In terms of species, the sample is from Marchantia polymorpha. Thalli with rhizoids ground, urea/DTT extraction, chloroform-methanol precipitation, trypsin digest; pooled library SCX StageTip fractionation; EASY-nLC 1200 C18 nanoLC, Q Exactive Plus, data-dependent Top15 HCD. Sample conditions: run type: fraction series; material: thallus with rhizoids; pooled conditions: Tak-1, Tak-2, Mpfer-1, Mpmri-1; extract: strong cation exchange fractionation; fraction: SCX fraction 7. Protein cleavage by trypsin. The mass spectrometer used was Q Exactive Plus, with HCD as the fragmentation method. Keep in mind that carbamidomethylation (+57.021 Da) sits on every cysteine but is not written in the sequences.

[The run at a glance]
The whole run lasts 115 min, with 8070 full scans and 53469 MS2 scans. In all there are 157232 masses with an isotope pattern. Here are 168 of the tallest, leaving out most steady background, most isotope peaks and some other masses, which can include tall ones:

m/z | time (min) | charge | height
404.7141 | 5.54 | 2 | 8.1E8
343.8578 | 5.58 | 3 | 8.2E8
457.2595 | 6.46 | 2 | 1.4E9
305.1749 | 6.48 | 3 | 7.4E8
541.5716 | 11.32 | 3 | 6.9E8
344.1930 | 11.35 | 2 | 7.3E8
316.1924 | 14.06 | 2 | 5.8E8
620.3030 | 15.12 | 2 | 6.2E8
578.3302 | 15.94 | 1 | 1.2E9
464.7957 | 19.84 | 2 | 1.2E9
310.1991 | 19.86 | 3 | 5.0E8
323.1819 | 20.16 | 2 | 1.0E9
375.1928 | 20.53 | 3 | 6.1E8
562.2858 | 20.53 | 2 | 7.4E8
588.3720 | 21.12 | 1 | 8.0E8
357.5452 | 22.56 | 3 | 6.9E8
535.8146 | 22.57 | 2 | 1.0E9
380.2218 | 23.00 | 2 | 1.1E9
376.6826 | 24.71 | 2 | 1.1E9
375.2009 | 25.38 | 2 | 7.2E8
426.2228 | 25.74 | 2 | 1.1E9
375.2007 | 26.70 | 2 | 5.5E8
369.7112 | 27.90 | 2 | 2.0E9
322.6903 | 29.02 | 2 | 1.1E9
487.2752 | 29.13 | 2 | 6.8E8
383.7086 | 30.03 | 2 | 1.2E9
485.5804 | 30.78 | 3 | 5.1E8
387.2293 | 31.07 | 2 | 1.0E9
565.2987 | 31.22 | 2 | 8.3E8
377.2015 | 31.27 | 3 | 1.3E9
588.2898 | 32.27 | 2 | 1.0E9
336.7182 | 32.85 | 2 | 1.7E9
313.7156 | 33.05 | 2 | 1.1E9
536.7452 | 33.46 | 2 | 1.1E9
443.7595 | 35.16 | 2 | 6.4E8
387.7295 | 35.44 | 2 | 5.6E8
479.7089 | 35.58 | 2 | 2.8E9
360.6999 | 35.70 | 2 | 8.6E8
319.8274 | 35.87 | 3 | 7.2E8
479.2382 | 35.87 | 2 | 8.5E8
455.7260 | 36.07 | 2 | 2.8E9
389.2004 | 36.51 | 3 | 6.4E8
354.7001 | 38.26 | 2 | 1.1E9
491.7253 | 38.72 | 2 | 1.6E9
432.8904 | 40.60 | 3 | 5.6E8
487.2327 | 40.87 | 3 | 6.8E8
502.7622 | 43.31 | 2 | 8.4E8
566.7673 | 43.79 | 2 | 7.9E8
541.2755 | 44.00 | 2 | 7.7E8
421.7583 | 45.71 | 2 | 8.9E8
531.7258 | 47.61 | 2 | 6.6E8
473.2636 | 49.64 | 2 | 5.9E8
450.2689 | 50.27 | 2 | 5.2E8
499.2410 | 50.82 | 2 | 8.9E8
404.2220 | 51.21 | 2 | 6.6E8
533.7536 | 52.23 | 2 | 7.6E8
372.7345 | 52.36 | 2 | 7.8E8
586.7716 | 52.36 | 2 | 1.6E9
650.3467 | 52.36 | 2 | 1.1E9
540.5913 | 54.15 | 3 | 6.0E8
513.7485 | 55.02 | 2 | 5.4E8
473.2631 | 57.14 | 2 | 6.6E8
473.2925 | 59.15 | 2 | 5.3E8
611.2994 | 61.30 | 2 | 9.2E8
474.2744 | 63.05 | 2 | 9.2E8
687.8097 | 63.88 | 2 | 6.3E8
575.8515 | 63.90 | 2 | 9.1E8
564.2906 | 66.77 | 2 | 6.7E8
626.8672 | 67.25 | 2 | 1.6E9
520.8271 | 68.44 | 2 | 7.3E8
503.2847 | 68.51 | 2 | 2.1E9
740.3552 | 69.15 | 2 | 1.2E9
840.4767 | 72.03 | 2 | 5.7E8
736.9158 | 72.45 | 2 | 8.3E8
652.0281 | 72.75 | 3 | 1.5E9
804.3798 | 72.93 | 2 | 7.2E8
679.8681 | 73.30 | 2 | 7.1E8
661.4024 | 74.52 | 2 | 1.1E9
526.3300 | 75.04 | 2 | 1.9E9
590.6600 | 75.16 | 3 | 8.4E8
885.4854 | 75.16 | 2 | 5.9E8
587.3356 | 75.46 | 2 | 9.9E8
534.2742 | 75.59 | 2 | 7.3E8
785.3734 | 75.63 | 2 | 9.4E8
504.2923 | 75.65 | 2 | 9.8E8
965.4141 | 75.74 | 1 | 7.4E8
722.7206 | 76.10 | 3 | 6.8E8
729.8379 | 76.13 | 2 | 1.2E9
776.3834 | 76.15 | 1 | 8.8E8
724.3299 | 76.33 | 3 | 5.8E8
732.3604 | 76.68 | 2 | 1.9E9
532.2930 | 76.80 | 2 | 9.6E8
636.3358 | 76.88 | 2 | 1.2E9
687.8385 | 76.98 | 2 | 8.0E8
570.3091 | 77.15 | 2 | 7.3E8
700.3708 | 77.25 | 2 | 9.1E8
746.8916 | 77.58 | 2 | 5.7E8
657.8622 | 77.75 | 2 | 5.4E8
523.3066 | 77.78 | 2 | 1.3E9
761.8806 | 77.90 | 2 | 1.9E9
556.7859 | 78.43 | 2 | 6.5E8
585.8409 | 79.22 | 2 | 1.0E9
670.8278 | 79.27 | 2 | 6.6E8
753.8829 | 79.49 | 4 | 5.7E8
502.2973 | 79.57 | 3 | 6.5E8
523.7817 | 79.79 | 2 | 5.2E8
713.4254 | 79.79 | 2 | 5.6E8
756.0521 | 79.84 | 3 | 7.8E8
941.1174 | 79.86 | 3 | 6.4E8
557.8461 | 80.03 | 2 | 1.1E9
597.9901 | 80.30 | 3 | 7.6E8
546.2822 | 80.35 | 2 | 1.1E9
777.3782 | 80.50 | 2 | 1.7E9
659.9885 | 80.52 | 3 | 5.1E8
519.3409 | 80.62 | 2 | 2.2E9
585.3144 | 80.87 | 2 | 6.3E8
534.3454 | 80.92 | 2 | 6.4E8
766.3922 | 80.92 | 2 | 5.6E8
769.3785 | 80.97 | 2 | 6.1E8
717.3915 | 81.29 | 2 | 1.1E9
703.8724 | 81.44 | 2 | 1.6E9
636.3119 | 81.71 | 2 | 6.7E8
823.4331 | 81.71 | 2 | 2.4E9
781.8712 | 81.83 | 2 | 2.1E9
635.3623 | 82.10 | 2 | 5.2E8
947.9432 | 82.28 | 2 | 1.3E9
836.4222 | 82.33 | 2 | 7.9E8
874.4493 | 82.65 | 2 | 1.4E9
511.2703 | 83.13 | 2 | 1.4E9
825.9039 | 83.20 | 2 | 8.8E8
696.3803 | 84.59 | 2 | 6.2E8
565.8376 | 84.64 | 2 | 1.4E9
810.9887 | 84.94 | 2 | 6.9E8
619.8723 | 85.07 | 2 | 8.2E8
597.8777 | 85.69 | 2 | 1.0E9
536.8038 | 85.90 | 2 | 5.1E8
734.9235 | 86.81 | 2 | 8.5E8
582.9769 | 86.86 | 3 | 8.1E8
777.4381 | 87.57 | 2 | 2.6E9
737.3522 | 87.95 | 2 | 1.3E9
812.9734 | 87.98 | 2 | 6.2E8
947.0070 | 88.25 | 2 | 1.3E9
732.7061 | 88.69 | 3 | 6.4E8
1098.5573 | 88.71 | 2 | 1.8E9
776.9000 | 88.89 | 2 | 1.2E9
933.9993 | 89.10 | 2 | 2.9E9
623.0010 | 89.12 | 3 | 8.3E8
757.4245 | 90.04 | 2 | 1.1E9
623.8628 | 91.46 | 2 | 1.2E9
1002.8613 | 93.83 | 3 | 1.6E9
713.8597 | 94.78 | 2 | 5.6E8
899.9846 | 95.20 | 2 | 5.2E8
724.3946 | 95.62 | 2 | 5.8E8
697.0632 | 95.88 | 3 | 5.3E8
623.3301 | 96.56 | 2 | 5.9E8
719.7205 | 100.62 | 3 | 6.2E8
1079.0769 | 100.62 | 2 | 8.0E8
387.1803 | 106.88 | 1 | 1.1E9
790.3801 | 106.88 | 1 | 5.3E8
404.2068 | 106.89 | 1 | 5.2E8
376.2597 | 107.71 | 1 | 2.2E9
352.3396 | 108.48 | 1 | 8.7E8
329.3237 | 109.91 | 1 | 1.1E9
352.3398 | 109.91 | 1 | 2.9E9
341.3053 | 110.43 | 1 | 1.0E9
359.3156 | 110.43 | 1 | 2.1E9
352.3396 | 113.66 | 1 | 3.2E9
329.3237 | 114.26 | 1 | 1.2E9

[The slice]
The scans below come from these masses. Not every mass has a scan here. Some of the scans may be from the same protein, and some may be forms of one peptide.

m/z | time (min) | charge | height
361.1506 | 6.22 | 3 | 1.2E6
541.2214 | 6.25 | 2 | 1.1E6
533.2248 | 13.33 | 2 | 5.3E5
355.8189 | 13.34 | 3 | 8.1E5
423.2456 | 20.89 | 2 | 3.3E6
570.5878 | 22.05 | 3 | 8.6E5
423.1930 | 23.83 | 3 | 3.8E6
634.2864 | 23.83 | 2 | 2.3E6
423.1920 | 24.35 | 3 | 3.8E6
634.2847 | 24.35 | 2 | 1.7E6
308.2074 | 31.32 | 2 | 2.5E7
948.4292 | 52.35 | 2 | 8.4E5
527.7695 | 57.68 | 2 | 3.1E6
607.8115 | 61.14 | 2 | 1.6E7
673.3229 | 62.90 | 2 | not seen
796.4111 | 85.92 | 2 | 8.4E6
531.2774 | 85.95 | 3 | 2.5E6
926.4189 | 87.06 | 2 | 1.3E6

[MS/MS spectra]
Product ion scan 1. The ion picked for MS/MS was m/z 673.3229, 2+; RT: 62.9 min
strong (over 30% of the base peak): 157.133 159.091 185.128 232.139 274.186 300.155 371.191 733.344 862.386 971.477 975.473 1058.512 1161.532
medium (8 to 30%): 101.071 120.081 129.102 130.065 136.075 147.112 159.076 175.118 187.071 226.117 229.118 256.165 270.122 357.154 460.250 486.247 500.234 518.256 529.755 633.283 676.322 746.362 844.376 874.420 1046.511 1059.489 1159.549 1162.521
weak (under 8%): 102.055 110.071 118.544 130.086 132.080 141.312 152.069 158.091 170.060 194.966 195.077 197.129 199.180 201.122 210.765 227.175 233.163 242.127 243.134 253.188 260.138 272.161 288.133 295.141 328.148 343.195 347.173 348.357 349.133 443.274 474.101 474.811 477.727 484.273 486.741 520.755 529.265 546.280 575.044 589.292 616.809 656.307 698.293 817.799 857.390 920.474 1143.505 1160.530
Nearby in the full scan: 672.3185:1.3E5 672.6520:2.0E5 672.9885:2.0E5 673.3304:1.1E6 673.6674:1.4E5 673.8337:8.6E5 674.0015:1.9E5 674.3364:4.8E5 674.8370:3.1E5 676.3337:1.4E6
Marked peaks: {"101.071": "Imm-Q", "102.055": "Imm-E", "158.091": "y1-NH3", "159.091": "Imm-W", "175.118": "y1", "260.138": "a2", "270.122": "b2-H2O", "274.186": "y2", "288.133": "b2", "347.173": "a3", "357.154": "b3-H2O", "477.727": "y8-NH3 2+", "486.247": "y8 2+", "518.256": "y4", "520.755": "y9-H2O 2+", "529.755": "y9 2+", "633.283": "y5", "698.293": "int PQLDED", "746.362": "y6", "857.390": "y7-NH3", "874.420": "y7", "971.477": "y8", "1058.512": "y9", "1159.549": "y10"}
Call: WTSPQLDEDVR (99%)
Protein: Methylthioribose-1-phosphate isomerase (AXG93_1913s1270, A0A176WKY4)

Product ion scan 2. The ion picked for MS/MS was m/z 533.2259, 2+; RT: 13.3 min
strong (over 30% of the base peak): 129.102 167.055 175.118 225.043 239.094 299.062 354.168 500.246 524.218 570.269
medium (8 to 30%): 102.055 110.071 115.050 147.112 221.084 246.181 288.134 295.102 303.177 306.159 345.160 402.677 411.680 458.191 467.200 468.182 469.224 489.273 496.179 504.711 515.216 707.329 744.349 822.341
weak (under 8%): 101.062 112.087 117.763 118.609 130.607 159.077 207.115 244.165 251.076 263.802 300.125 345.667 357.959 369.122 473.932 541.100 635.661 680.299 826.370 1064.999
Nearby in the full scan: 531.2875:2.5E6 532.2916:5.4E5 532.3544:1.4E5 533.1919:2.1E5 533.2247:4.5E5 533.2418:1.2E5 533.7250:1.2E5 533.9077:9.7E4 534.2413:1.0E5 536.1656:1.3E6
Marked peaks: {"102.055": "Imm-E", "110.071": "Imm-H", "112.087": "Imm-R-NH3", "115.050": "b2", "175.118": "y1", "306.159": "y2", "345.160": "y5-H2O 2+", "354.168": "y5 2+", "402.677": "y6-H2O 2+", "411.680": "y6 2+", "467.200": "y7-H2O 2+", "468.182": "a5", "469.224": "y3", "496.179": "b5", "504.711": "y8 2+", "524.218": "prec-H2O 2+", "570.269": "y4", "707.329": "y5"}
Call: GGEDHTYMR (99%)
Protein: Diacylglycerol kinase (AXG93_3256s1400, A0A176VKG7)

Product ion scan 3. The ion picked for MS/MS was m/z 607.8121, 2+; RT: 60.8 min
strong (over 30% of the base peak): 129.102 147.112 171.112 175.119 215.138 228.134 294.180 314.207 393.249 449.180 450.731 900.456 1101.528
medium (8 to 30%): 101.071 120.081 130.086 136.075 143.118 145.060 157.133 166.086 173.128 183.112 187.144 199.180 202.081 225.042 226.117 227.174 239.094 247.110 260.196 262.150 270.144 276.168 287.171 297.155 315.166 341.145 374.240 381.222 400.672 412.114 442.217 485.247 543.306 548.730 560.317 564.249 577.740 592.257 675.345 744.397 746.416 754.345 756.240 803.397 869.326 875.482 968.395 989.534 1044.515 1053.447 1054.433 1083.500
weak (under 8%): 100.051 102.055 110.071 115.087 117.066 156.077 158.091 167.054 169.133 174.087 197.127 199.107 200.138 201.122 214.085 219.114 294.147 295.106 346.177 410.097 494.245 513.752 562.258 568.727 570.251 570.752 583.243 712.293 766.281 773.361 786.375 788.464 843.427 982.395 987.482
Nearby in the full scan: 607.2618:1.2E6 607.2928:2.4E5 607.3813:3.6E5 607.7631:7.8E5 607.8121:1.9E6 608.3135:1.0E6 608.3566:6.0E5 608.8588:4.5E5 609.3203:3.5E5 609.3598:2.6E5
Marked peaks: {"101.071": "Imm-Q", "129.102": "y1-H2O", "130.086": "y1-NH3", "143.118": "a2", "147.112": "y1", "171.112": "b2", "200.138": "a3", "202.081": "int GGS", "228.134": "b3", "260.196": "y2", "287.171": "a4", "297.155": "b4-H2O", "315.166": "b4", "341.145": "int PQD", "374.240": "y3", "442.217": "y7-NH3 2+", "450.731": "y7 2+", "485.247": "y8-H2O 2+", "494.245": "y8 2+", "513.752": "y9-H2O 2+", "560.317": "y4", "675.345": "y5", "754.345": "int PQDWNI", "786.375": "y6-NH3", "803.397": "y6", "900.456": "y7", "987.482": "y8", "1044.515": "y9", "1101.528": "y10"}
Call: LGGSPQDWNIK (99%)
Protein: Methylthioribose-1-phosphate isomerase (AXG93_1913s1270, A0A176WKY4)

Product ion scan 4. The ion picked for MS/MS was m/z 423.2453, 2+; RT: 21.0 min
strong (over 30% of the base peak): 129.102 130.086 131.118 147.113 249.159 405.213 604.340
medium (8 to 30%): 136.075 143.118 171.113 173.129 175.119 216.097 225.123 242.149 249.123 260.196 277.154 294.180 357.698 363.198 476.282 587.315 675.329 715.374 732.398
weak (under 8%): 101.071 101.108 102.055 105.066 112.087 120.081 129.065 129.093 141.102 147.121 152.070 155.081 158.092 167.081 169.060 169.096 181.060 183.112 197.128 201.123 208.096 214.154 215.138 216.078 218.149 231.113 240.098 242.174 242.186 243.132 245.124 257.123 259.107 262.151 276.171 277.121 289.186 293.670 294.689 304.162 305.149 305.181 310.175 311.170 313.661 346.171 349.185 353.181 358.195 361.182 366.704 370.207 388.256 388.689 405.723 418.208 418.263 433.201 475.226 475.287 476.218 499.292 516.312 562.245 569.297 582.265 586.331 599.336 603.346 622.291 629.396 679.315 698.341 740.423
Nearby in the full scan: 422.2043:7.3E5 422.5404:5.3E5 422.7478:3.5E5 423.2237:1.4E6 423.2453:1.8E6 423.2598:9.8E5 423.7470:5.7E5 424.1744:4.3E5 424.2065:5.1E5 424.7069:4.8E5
Marked peaks: {"101.071": "Imm-Q", "112.087": "Imm-R-NH3", "158.092": "y1-NH3", "175.119": "y1", "214.154": "a2", "225.123": "b2-NH3", "242.149": "b2", "245.124": "y2-NH3", "262.151": "y2", "293.670": "y5-H2O 2+", "346.171": "y3-NH3", "353.181": "b3-NH3", "357.698": "y6-H2O 2+", "363.198": "y3", "366.704": "y6 2+", "370.207": "b3", "476.282": "y4", "586.331": "y5-H2O", "587.315": "y5-NH3", "604.340": "y5", "715.374": "y6-NH3", "732.398": "y6"}
Call: LQQLTSR (99%)
Protein: Methylthioribose-1-phosphate isomerase (AXG93_1913s1270, A0A176WKY4)

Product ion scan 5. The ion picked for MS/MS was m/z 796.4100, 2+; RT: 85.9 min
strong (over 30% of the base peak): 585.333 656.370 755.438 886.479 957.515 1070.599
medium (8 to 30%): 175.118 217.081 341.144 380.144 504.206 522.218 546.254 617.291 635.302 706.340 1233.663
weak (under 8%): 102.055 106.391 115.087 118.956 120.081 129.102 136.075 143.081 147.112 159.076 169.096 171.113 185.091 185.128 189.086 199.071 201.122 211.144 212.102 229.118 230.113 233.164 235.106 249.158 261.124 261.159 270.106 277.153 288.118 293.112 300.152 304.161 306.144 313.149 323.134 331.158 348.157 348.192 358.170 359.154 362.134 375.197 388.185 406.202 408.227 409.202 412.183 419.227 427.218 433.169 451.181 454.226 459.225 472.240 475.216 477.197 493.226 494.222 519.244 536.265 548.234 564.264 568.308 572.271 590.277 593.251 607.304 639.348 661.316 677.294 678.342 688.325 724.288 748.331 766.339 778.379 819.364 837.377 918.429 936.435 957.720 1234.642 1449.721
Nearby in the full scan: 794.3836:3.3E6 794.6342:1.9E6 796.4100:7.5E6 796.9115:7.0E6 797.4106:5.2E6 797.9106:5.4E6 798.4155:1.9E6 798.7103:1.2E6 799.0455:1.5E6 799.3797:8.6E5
Marked peaks: {"102.055": "Imm-E", "115.087": "a2", "136.075": "Imm-Y", "143.081": "b2", "159.076": "int AS", "169.096": "int AP", "171.113": "int VA", "175.118": "y1", "185.128": "int LA", "189.086": "int SE-CO", "199.071": "int SE-H2O", "211.144": "int PL", "212.102": "b3-H2O", "217.081": "int SE", "230.113": "b3", "249.158": "int YL-CO", "270.106": "int ASE-H2O", "277.153": "int YL", "288.118": "int ASE", "293.112": "int EY", "304.161": "y2", "331.158": "a4", "341.144": "b4-H2O", "348.192": "int YLA", "358.170": "y3-NH3", "359.154": "b4", "362.134": "int SEY-H2O", "375.197": "y3", "380.144": "int SEY", "451.181": "int ASEY", "493.226": "int SEYL", "494.222": "a5", "504.206": "b5-H2O", "522.218": "b5", "568.308": "y5-NH3", "585.333": "y5", "607.304": "a6", "617.291": "b6-H2O", "635.302": "b6", "639.348": "y6-NH3", "656.370": "y6", "678.342": "a7", "688.325": "b7-H2O", "706.340": "b7", "755.438": "y7", "819.364": "b8-H2O", "837.377": "b8", "886.479": "y8", "918.429": "b9-H2O", "957.515": "y9", "1070.599": "y10", "1233.663": "y11"}
Call: AASEYLAMVAPLAER (99%)
Protein: Methylthioribose-1-phosphate isomerase (AXG93_1913s1270, A0A176WKY4)

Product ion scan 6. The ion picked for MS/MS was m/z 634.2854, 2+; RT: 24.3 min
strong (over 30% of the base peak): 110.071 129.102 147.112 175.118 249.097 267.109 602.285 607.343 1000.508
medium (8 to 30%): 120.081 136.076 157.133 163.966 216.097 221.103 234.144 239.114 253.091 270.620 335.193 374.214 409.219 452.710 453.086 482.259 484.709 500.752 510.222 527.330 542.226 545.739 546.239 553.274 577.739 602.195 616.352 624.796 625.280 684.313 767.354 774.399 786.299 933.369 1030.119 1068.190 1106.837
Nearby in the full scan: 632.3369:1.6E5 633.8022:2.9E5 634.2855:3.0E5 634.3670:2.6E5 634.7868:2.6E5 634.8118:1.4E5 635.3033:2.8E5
Marked peaks: {"110.071": "Imm-H", "120.081": "Imm-F", "129.102": "y1-H2O", "147.112": "y1", "157.133": "a2", "234.144": "y2", "335.193": "y3", "452.710": "y8-CH4SO 2+", "482.259": "y4", "484.709": "y8 2+", "510.222": "y9-CH4SO 2+", "542.226": "y9 2+", "545.739": "y10-CH4SO 2+", "546.239": "y10-CH4SO 2+ M+1", "577.739": "y10 2+", "602.285": "prec-CH4SO 2+", "625.280": "prec-H2O 2+", "684.313": "y6", "767.354": "y7-CH4SO", "786.299": "b7", "933.369": "b8"}
Call: LADHM[+15.9949]SDFTSK (99%)
Protein: Methylthioribose-1-phosphate isomerase (AXG93_1913s1270, A0A176WKY4)

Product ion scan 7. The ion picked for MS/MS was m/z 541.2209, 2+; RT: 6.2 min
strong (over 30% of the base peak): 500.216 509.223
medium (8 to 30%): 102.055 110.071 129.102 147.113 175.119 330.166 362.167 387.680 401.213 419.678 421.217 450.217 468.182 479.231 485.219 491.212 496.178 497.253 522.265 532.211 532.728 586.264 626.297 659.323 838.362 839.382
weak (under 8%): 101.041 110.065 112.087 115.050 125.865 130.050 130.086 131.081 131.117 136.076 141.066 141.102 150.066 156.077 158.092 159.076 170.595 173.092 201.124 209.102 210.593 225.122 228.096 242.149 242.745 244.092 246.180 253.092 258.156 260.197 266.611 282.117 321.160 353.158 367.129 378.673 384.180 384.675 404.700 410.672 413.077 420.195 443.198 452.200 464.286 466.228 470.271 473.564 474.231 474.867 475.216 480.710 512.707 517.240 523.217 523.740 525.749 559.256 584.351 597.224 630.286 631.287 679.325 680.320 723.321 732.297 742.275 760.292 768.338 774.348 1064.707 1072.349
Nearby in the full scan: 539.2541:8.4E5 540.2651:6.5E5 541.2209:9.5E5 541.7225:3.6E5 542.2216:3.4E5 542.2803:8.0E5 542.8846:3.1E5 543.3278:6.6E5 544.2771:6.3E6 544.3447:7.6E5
Against scan 2, the neutral mass is about 15.99 Da heavier. The peaks in common include scan 2's b2, b5 and y1. Moved by the same mass, divided by the ion's charge: that scan's y3 to 485.219, y4 to 586.264, y5 to 723.321, y5 2+ to 362.167, y6 2+ to 419.678.
Marked peaks: {"102.055": "Imm-E", "110.071": "Imm-H", "112.087": "Imm-R-NH3", "115.050": "b2", "136.076": "Imm-Y", "158.092": "y1-NH3", "175.119": "y1", "244.092": "b3", "258.156": "y2-CH4SO", "330.166": "y5-CH4SO 2+", "353.158": "y5-H2O 2+", "362.167": "y5 2+", "387.680": "y6-CH4SO 2+", "410.672": "y6-H2O 2+", "419.678": "y6 2+", "421.217": "y3-CH4SO", "468.182": "a5", "480.710": "y8-CH4SO 2+", "485.219": "y3", "496.178": "b5", "509.223": "prec-CH4SO 2+", "512.707": "y8 2+", "522.265": "y4-CH4SO", "532.211": "prec-H2O 2+", "586.264": "y4", "597.224": "b6", "659.323": "y5-CH4SO", "723.321": "y5", "732.297": "a7", "742.275": "b7-H2O", "760.292": "b7", "774.348": "y6-CH4SO", "838.362": "y6"}
Call: GGEDHTYM[+15.9949]R (99%)
Protein: Diacylglycerol kinase (AXG93_3256s1400, A0A176VKG7)

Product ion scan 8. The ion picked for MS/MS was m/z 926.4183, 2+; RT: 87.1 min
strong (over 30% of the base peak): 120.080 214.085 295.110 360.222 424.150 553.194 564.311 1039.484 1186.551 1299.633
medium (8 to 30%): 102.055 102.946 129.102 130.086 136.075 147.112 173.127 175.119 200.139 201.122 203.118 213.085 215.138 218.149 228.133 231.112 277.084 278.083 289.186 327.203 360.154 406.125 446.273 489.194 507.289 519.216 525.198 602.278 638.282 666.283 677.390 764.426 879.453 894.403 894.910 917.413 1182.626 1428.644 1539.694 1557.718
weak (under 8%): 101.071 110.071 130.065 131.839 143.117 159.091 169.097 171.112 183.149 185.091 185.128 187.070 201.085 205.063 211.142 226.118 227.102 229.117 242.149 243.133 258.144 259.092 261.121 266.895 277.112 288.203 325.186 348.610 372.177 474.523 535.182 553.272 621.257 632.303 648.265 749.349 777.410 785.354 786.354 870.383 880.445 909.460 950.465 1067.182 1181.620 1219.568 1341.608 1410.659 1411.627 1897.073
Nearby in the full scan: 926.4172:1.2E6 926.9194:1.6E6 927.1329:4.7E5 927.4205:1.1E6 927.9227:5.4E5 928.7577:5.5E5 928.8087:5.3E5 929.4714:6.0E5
Marked peaks: {"102.055": "Imm-E", "120.080": "Imm-F", "129.102": "y1-H2O", "130.086": "y1-NH3", "143.117": "int LG-CO", "147.112": "y1", "171.112": "int LG", "200.139": "y2-H2O", "201.122": "y2-NH3", "215.138": "int EL-CO", "218.149": "y2", "231.112": "b2-CH4SO", "243.133": "int EL", "258.144": "int SLG", "259.092": "int EE", "277.084": "int M[+15.9949]E", "289.186": "y3", "295.110": "b2", "360.154": "b3-CH4SO", "360.222": "y4", "372.177": "int EEL", "406.125": "int M[+15.9949]EE", "424.150": "b3", "489.194": "b4-CH4SO", "507.289": "y5", "525.198": "a4", "535.182": "b4-H2O", "553.194": "b4", "564.311": "y6", "602.278": "b5-CH4SO", "638.282": "a5", "648.265": "b5-H2O", "666.283": "b5", "677.390": "y7", "749.349": "b6-CH4SO", "764.426": "y8", "879.453": "y9", "917.413": "prec-H2O 2+", "1039.484": "y10", "1186.551": "y11", "1299.633": "y12", "1410.659": "y13-H2O", "1539.694": "y14-H2O", "1557.718": "y14"}
Call: FM[+15.9949]EELFCDSLGFAAAK (99%)
Protein: Methylthioribose-1-phosphate isomerase (AXG93_1913s1270, A0A176WKY4)

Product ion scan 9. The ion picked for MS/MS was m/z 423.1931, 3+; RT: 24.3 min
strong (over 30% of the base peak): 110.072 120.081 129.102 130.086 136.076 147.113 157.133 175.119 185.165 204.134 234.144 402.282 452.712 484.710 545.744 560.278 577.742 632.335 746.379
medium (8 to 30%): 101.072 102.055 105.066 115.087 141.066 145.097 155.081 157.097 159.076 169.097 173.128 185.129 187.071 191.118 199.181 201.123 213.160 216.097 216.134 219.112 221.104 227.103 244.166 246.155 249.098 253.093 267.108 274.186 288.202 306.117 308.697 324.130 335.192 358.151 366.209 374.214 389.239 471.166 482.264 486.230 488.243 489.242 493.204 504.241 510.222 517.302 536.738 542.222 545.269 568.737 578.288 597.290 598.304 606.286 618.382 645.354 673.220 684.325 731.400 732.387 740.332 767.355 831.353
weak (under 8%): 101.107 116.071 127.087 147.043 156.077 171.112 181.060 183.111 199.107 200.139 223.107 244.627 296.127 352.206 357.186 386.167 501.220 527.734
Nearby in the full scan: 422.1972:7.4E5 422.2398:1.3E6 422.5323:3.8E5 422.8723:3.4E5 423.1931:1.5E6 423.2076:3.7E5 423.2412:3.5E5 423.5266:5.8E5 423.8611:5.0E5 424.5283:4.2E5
Same neutral mass as scan 6, in a different charge state and at about the same time. The peaks in common include that scan's y1, y2, y3, y4, y6, y8 2+, y9 2+ and y10 2+.
Marked peaks: {"101.107": "Imm-K", "110.072": "Imm-H", "120.081": "Imm-F", "129.102": "y1-H2O", "130.086": "y1-NH3", "147.113": "y1", "157.133": "a2", "185.129": "b2", "216.134": "y2-H2O", "219.112": "b4 2+", "234.144": "y2", "324.130": "int ADH", "335.192": "y3", "452.712": "y8-CH4SO 2+", "471.166": "int ADHM[+15.9949]", "482.264": "y4", "484.710": "y8 2+", "510.222": "y9-CH4SO 2+", "542.222": "y9 2+", "545.744": "y10-CH4SO 2+", "568.737": "y10-H2O 2+", "577.742": "y10 2+", "597.290": "y5", "684.325": "y6", "767.355": "y7-CH4SO", "831.353": "y7"}
Call: LADHM[+15.9949]SDFTSK (99%)
Protein: Methylthioribose-1-phosphate isomerase (AXG93_1913s1270, A0A176WKY4)

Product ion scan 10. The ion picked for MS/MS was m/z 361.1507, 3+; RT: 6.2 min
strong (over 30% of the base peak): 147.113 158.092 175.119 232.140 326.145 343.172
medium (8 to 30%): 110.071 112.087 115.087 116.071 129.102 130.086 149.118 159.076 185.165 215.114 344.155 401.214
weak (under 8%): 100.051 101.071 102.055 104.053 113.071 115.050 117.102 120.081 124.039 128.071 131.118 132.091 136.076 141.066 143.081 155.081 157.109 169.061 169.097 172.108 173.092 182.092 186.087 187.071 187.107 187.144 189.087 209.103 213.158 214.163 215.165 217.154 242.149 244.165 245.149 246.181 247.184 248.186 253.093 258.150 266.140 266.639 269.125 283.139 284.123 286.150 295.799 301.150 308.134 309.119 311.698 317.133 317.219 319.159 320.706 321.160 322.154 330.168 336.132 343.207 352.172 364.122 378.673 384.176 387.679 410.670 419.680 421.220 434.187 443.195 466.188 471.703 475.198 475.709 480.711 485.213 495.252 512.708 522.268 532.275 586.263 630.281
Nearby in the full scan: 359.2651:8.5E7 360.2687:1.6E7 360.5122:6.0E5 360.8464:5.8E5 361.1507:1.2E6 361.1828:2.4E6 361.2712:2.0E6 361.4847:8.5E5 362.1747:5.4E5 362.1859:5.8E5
The same neutral mass as scan 7, in a different charge state and at about the same time. The peaks in common include scan 7's b2, y1, y3, y4, y6 2+ and y8 2+.
Marked peaks: {"102.055": "Imm-E", "104.053": "Imm-M", "110.071": "Imm-H", "112.087": "Imm-R-NH3", "115.050": "b2", "136.076": "Imm-Y", "157.109": "y1-H2O", "158.092": "y1-NH3", "175.119": "y1", "322.154": "y2", "387.679": "y6-CH4SO 2+", "410.670": "y6-H2O 2+", "419.680": "y6 2+", "421.220": "y3-CH4SO", "475.198": "y7-H2O 2+", "480.711": "y8-CH4SO 2+", "485.213": "y3", "512.708": "y8 2+", "522.268": "y4-CH4SO", "586.263": "y4"}
Call: GGEDHTYM[+15.9949]R (99%)
Protein: Diacylglycerol kinase (AXG93_3256s1400, A0A176VKG7)

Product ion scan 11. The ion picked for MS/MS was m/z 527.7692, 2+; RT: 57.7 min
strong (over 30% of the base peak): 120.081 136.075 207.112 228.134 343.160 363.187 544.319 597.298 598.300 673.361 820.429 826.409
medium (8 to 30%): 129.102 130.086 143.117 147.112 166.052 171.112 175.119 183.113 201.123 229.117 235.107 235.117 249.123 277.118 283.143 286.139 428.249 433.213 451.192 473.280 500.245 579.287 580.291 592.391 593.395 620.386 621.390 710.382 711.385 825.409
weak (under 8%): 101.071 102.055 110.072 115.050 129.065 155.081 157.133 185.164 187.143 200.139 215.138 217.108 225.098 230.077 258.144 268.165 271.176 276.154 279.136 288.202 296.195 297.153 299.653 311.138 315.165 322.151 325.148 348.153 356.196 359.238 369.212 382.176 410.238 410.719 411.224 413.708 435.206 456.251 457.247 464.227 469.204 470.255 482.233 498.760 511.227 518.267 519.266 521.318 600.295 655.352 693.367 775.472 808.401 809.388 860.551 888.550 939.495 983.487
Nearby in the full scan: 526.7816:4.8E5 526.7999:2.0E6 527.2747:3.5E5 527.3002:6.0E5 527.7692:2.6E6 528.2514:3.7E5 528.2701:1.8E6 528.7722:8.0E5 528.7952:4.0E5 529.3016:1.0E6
Marked peaks: {"102.055": "Imm-E", "120.081": "Imm-F", "136.075": "Imm-Y", "175.119": "y1", "207.112": "a2", "235.107": "b2", "271.176": "y2-NH3", "288.202": "y2", "348.153": "int FEA", "359.238": "y3", "382.176": "b3", "410.719": "y7 2+", "456.251": "y4-NH3", "473.280": "y4", "544.319": "y5", "655.352": "y6-H2O", "673.361": "y6", "820.429": "y7", "983.487": "y8"}
Call: AYFEANALR (99%)
Protein: Methylthioribose-1-phosphate isomerase (AXG93_1913s1270, A0A176WKY4)

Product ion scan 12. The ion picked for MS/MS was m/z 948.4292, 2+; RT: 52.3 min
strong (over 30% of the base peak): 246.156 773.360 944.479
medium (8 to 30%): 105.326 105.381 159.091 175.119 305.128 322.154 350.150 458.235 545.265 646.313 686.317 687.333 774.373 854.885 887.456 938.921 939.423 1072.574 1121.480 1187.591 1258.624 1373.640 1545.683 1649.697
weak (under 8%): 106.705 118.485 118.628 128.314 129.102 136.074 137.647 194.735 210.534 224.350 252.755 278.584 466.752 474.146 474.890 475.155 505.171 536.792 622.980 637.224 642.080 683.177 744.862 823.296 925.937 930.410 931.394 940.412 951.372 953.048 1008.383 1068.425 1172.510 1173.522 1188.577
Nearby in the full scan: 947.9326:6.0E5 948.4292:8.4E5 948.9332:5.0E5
Marked peaks: none made
Call: none found

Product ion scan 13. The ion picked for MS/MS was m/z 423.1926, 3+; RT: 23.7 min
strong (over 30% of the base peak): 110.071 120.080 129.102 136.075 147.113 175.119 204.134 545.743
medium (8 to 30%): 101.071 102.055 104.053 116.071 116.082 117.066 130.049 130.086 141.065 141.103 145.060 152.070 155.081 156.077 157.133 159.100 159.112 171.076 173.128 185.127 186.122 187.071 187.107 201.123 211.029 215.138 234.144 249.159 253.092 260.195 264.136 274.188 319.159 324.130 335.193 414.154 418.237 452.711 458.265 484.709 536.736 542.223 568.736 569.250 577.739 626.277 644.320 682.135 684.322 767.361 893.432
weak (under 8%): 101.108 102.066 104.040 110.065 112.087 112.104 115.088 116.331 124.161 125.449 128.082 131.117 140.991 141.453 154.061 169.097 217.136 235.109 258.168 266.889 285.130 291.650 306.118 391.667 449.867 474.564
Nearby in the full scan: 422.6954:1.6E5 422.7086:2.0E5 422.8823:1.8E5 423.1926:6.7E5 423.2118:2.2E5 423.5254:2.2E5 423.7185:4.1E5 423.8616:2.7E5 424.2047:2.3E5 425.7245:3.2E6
Same neutral mass as scan 6, at another charge. The peaks in common include that scan's y1, y2, y3, y6, y8 2+, y9 2+ and y10 2+.
Marked peaks: {"101.108": "Imm-K", "104.053": "Imm-M", "110.071": "Imm-H", "120.080": "Imm-F", "129.102": "y1-H2O", "130.086": "y1-NH3", "147.113": "y1", "157.133": "a2", "185.127": "b2", "234.144": "y2", "324.130": "int ADH", "335.193": "y3", "452.711": "y8-CH4SO 2+", "484.709": "y8 2+", "542.223": "y9 2+", "545.743": "y10-CH4SO 2+", "568.736": "y10-H2O 2+", "577.739": "y10 2+", "684.322": "y6", "767.361": "y7-CH4SO"}
Call: LADHM[+15.9949]SDFTSK (99%)
Protein: Methylthioribose-1-phosphate isomerase (AXG93_1913s1270, A0A176WKY4)

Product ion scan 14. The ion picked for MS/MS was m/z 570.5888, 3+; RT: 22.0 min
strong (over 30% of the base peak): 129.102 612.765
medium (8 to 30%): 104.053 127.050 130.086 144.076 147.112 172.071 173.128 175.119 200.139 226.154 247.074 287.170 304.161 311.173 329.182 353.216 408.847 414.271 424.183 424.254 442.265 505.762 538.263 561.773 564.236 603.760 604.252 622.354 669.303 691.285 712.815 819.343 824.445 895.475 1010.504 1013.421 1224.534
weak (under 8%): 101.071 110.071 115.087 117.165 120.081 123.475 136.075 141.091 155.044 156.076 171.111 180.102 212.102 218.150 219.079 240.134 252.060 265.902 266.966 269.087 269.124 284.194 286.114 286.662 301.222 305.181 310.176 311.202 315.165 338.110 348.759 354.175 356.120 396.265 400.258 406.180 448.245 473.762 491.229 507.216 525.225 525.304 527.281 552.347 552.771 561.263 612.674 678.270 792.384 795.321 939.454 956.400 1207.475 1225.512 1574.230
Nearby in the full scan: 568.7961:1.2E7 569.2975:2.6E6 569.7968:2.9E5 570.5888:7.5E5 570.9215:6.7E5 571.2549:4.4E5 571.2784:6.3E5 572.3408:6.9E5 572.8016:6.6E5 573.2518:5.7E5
Marked peaks: {"101.071": "Imm-Q", "110.071": "Imm-H", "144.076": "a2", "155.044": "b2-NH3", "172.071": "b2", "175.119": "y1", "269.087": "b3-NH3", "269.124": "int PNG", "286.114": "b3", "304.161": "y2", "315.165": "int NSL", "356.120": "b4-NH3", "406.180": "int PNGH", "507.216": "y8 2+", "564.236": "y9 2+", "603.760": "y10-H2O 2+", "604.252": "y10-NH3 2+", "612.765": "y10 2+", "669.303": "y11 2+", "691.285": "y5", "712.815": "y12 2+", "819.343": "y6", "956.400": "y7", "1013.421": "y8", "1207.475": "y10-NH3", "1224.534": "y10"}
Call: NGNSLPNGHQEEEER (99%)
Protein: Methylthioribose-1-phosphate isomerase (AXG93_1913s1270, A0A176WKY4)

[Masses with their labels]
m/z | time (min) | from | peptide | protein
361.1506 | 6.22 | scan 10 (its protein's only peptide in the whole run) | GGEDHTYM[+15.9949]R | Diacylglycerol kinase (A0A176VKG7) (rests on one peptide)
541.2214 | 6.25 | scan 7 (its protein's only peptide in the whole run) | GGEDHTYM[+15.9949]R | Diacylglycerol kinase (A0A176VKG7) (rests on one peptide)
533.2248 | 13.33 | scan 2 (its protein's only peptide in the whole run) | GGEDHTYMR | Diacylglycerol kinase (A0A176VKG7) (rests on one peptide)
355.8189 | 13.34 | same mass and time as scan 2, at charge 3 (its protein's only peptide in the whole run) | GGEDHTYMR | Diacylglycerol kinase (A0A176VKG7) (rests on one peptide)
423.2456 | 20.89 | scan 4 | LQQLTSR | Methylthioribose-1-phosphate isomerase (A0A176WKY4)
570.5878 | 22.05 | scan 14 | NGNSLPNGHQEEEER | Methylthioribose-1-phosphate isomerase (A0A176WKY4)
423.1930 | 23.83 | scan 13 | LADHM[+15.9949]SDFTSK | Methylthioribose-1-phosphate isomerase (A0A176WKY4)
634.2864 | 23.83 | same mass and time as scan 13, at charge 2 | LADHM[+15.9949]SDFTSK | Methylthioribose-1-phosphate isomerase (A0A176WKY4)
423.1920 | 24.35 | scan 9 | LADHM[+15.9949]SDFTSK | Methylthioribose-1-phosphate isomerase (A0A176WKY4)
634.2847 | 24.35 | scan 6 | LADHM[+15.9949]SDFTSK | Methylthioribose-1-phosphate isomerase (A0A176WKY4)
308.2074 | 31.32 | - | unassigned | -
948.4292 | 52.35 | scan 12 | unassigned | -
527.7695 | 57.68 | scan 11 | AYFEANALR | Methylthioribose-1-phosphate isomerase (A0A176WKY4)
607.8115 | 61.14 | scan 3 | LGGSPQDWNIK | Methylthioribose-1-phosphate isomerase (A0A176WKY4)
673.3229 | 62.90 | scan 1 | WTSPQLDEDVR | Methylthioribose-1-phosphate isomerase (A0A176WKY4)
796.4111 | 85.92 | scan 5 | AASEYLAMVAPLAER | Methylthioribose-1-phosphate isomerase (A0A176WKY4)
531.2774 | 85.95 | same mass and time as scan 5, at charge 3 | AASEYLAMVAPLAER | Methylthioribose-1-phosphate isomerase (A0A176WKY4)
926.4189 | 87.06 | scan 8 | FM[+15.9949]EELFCDSLGFAAAK | Methylthioribose-1-phosphate isomerase (A0A176WKY4)

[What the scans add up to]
- Scans 1, 3, 4, 5, 6, 8, 9, 11, 13 and 14: 8 peptides of Methylthioribose-1-phosphate isomerase (AXG93_1913s1270, A0A176WKY4). These scans cover residues 109-115, 389-403, 413-438, 481-489, 537-547, 596-606 and 745-760 of its 902 residues.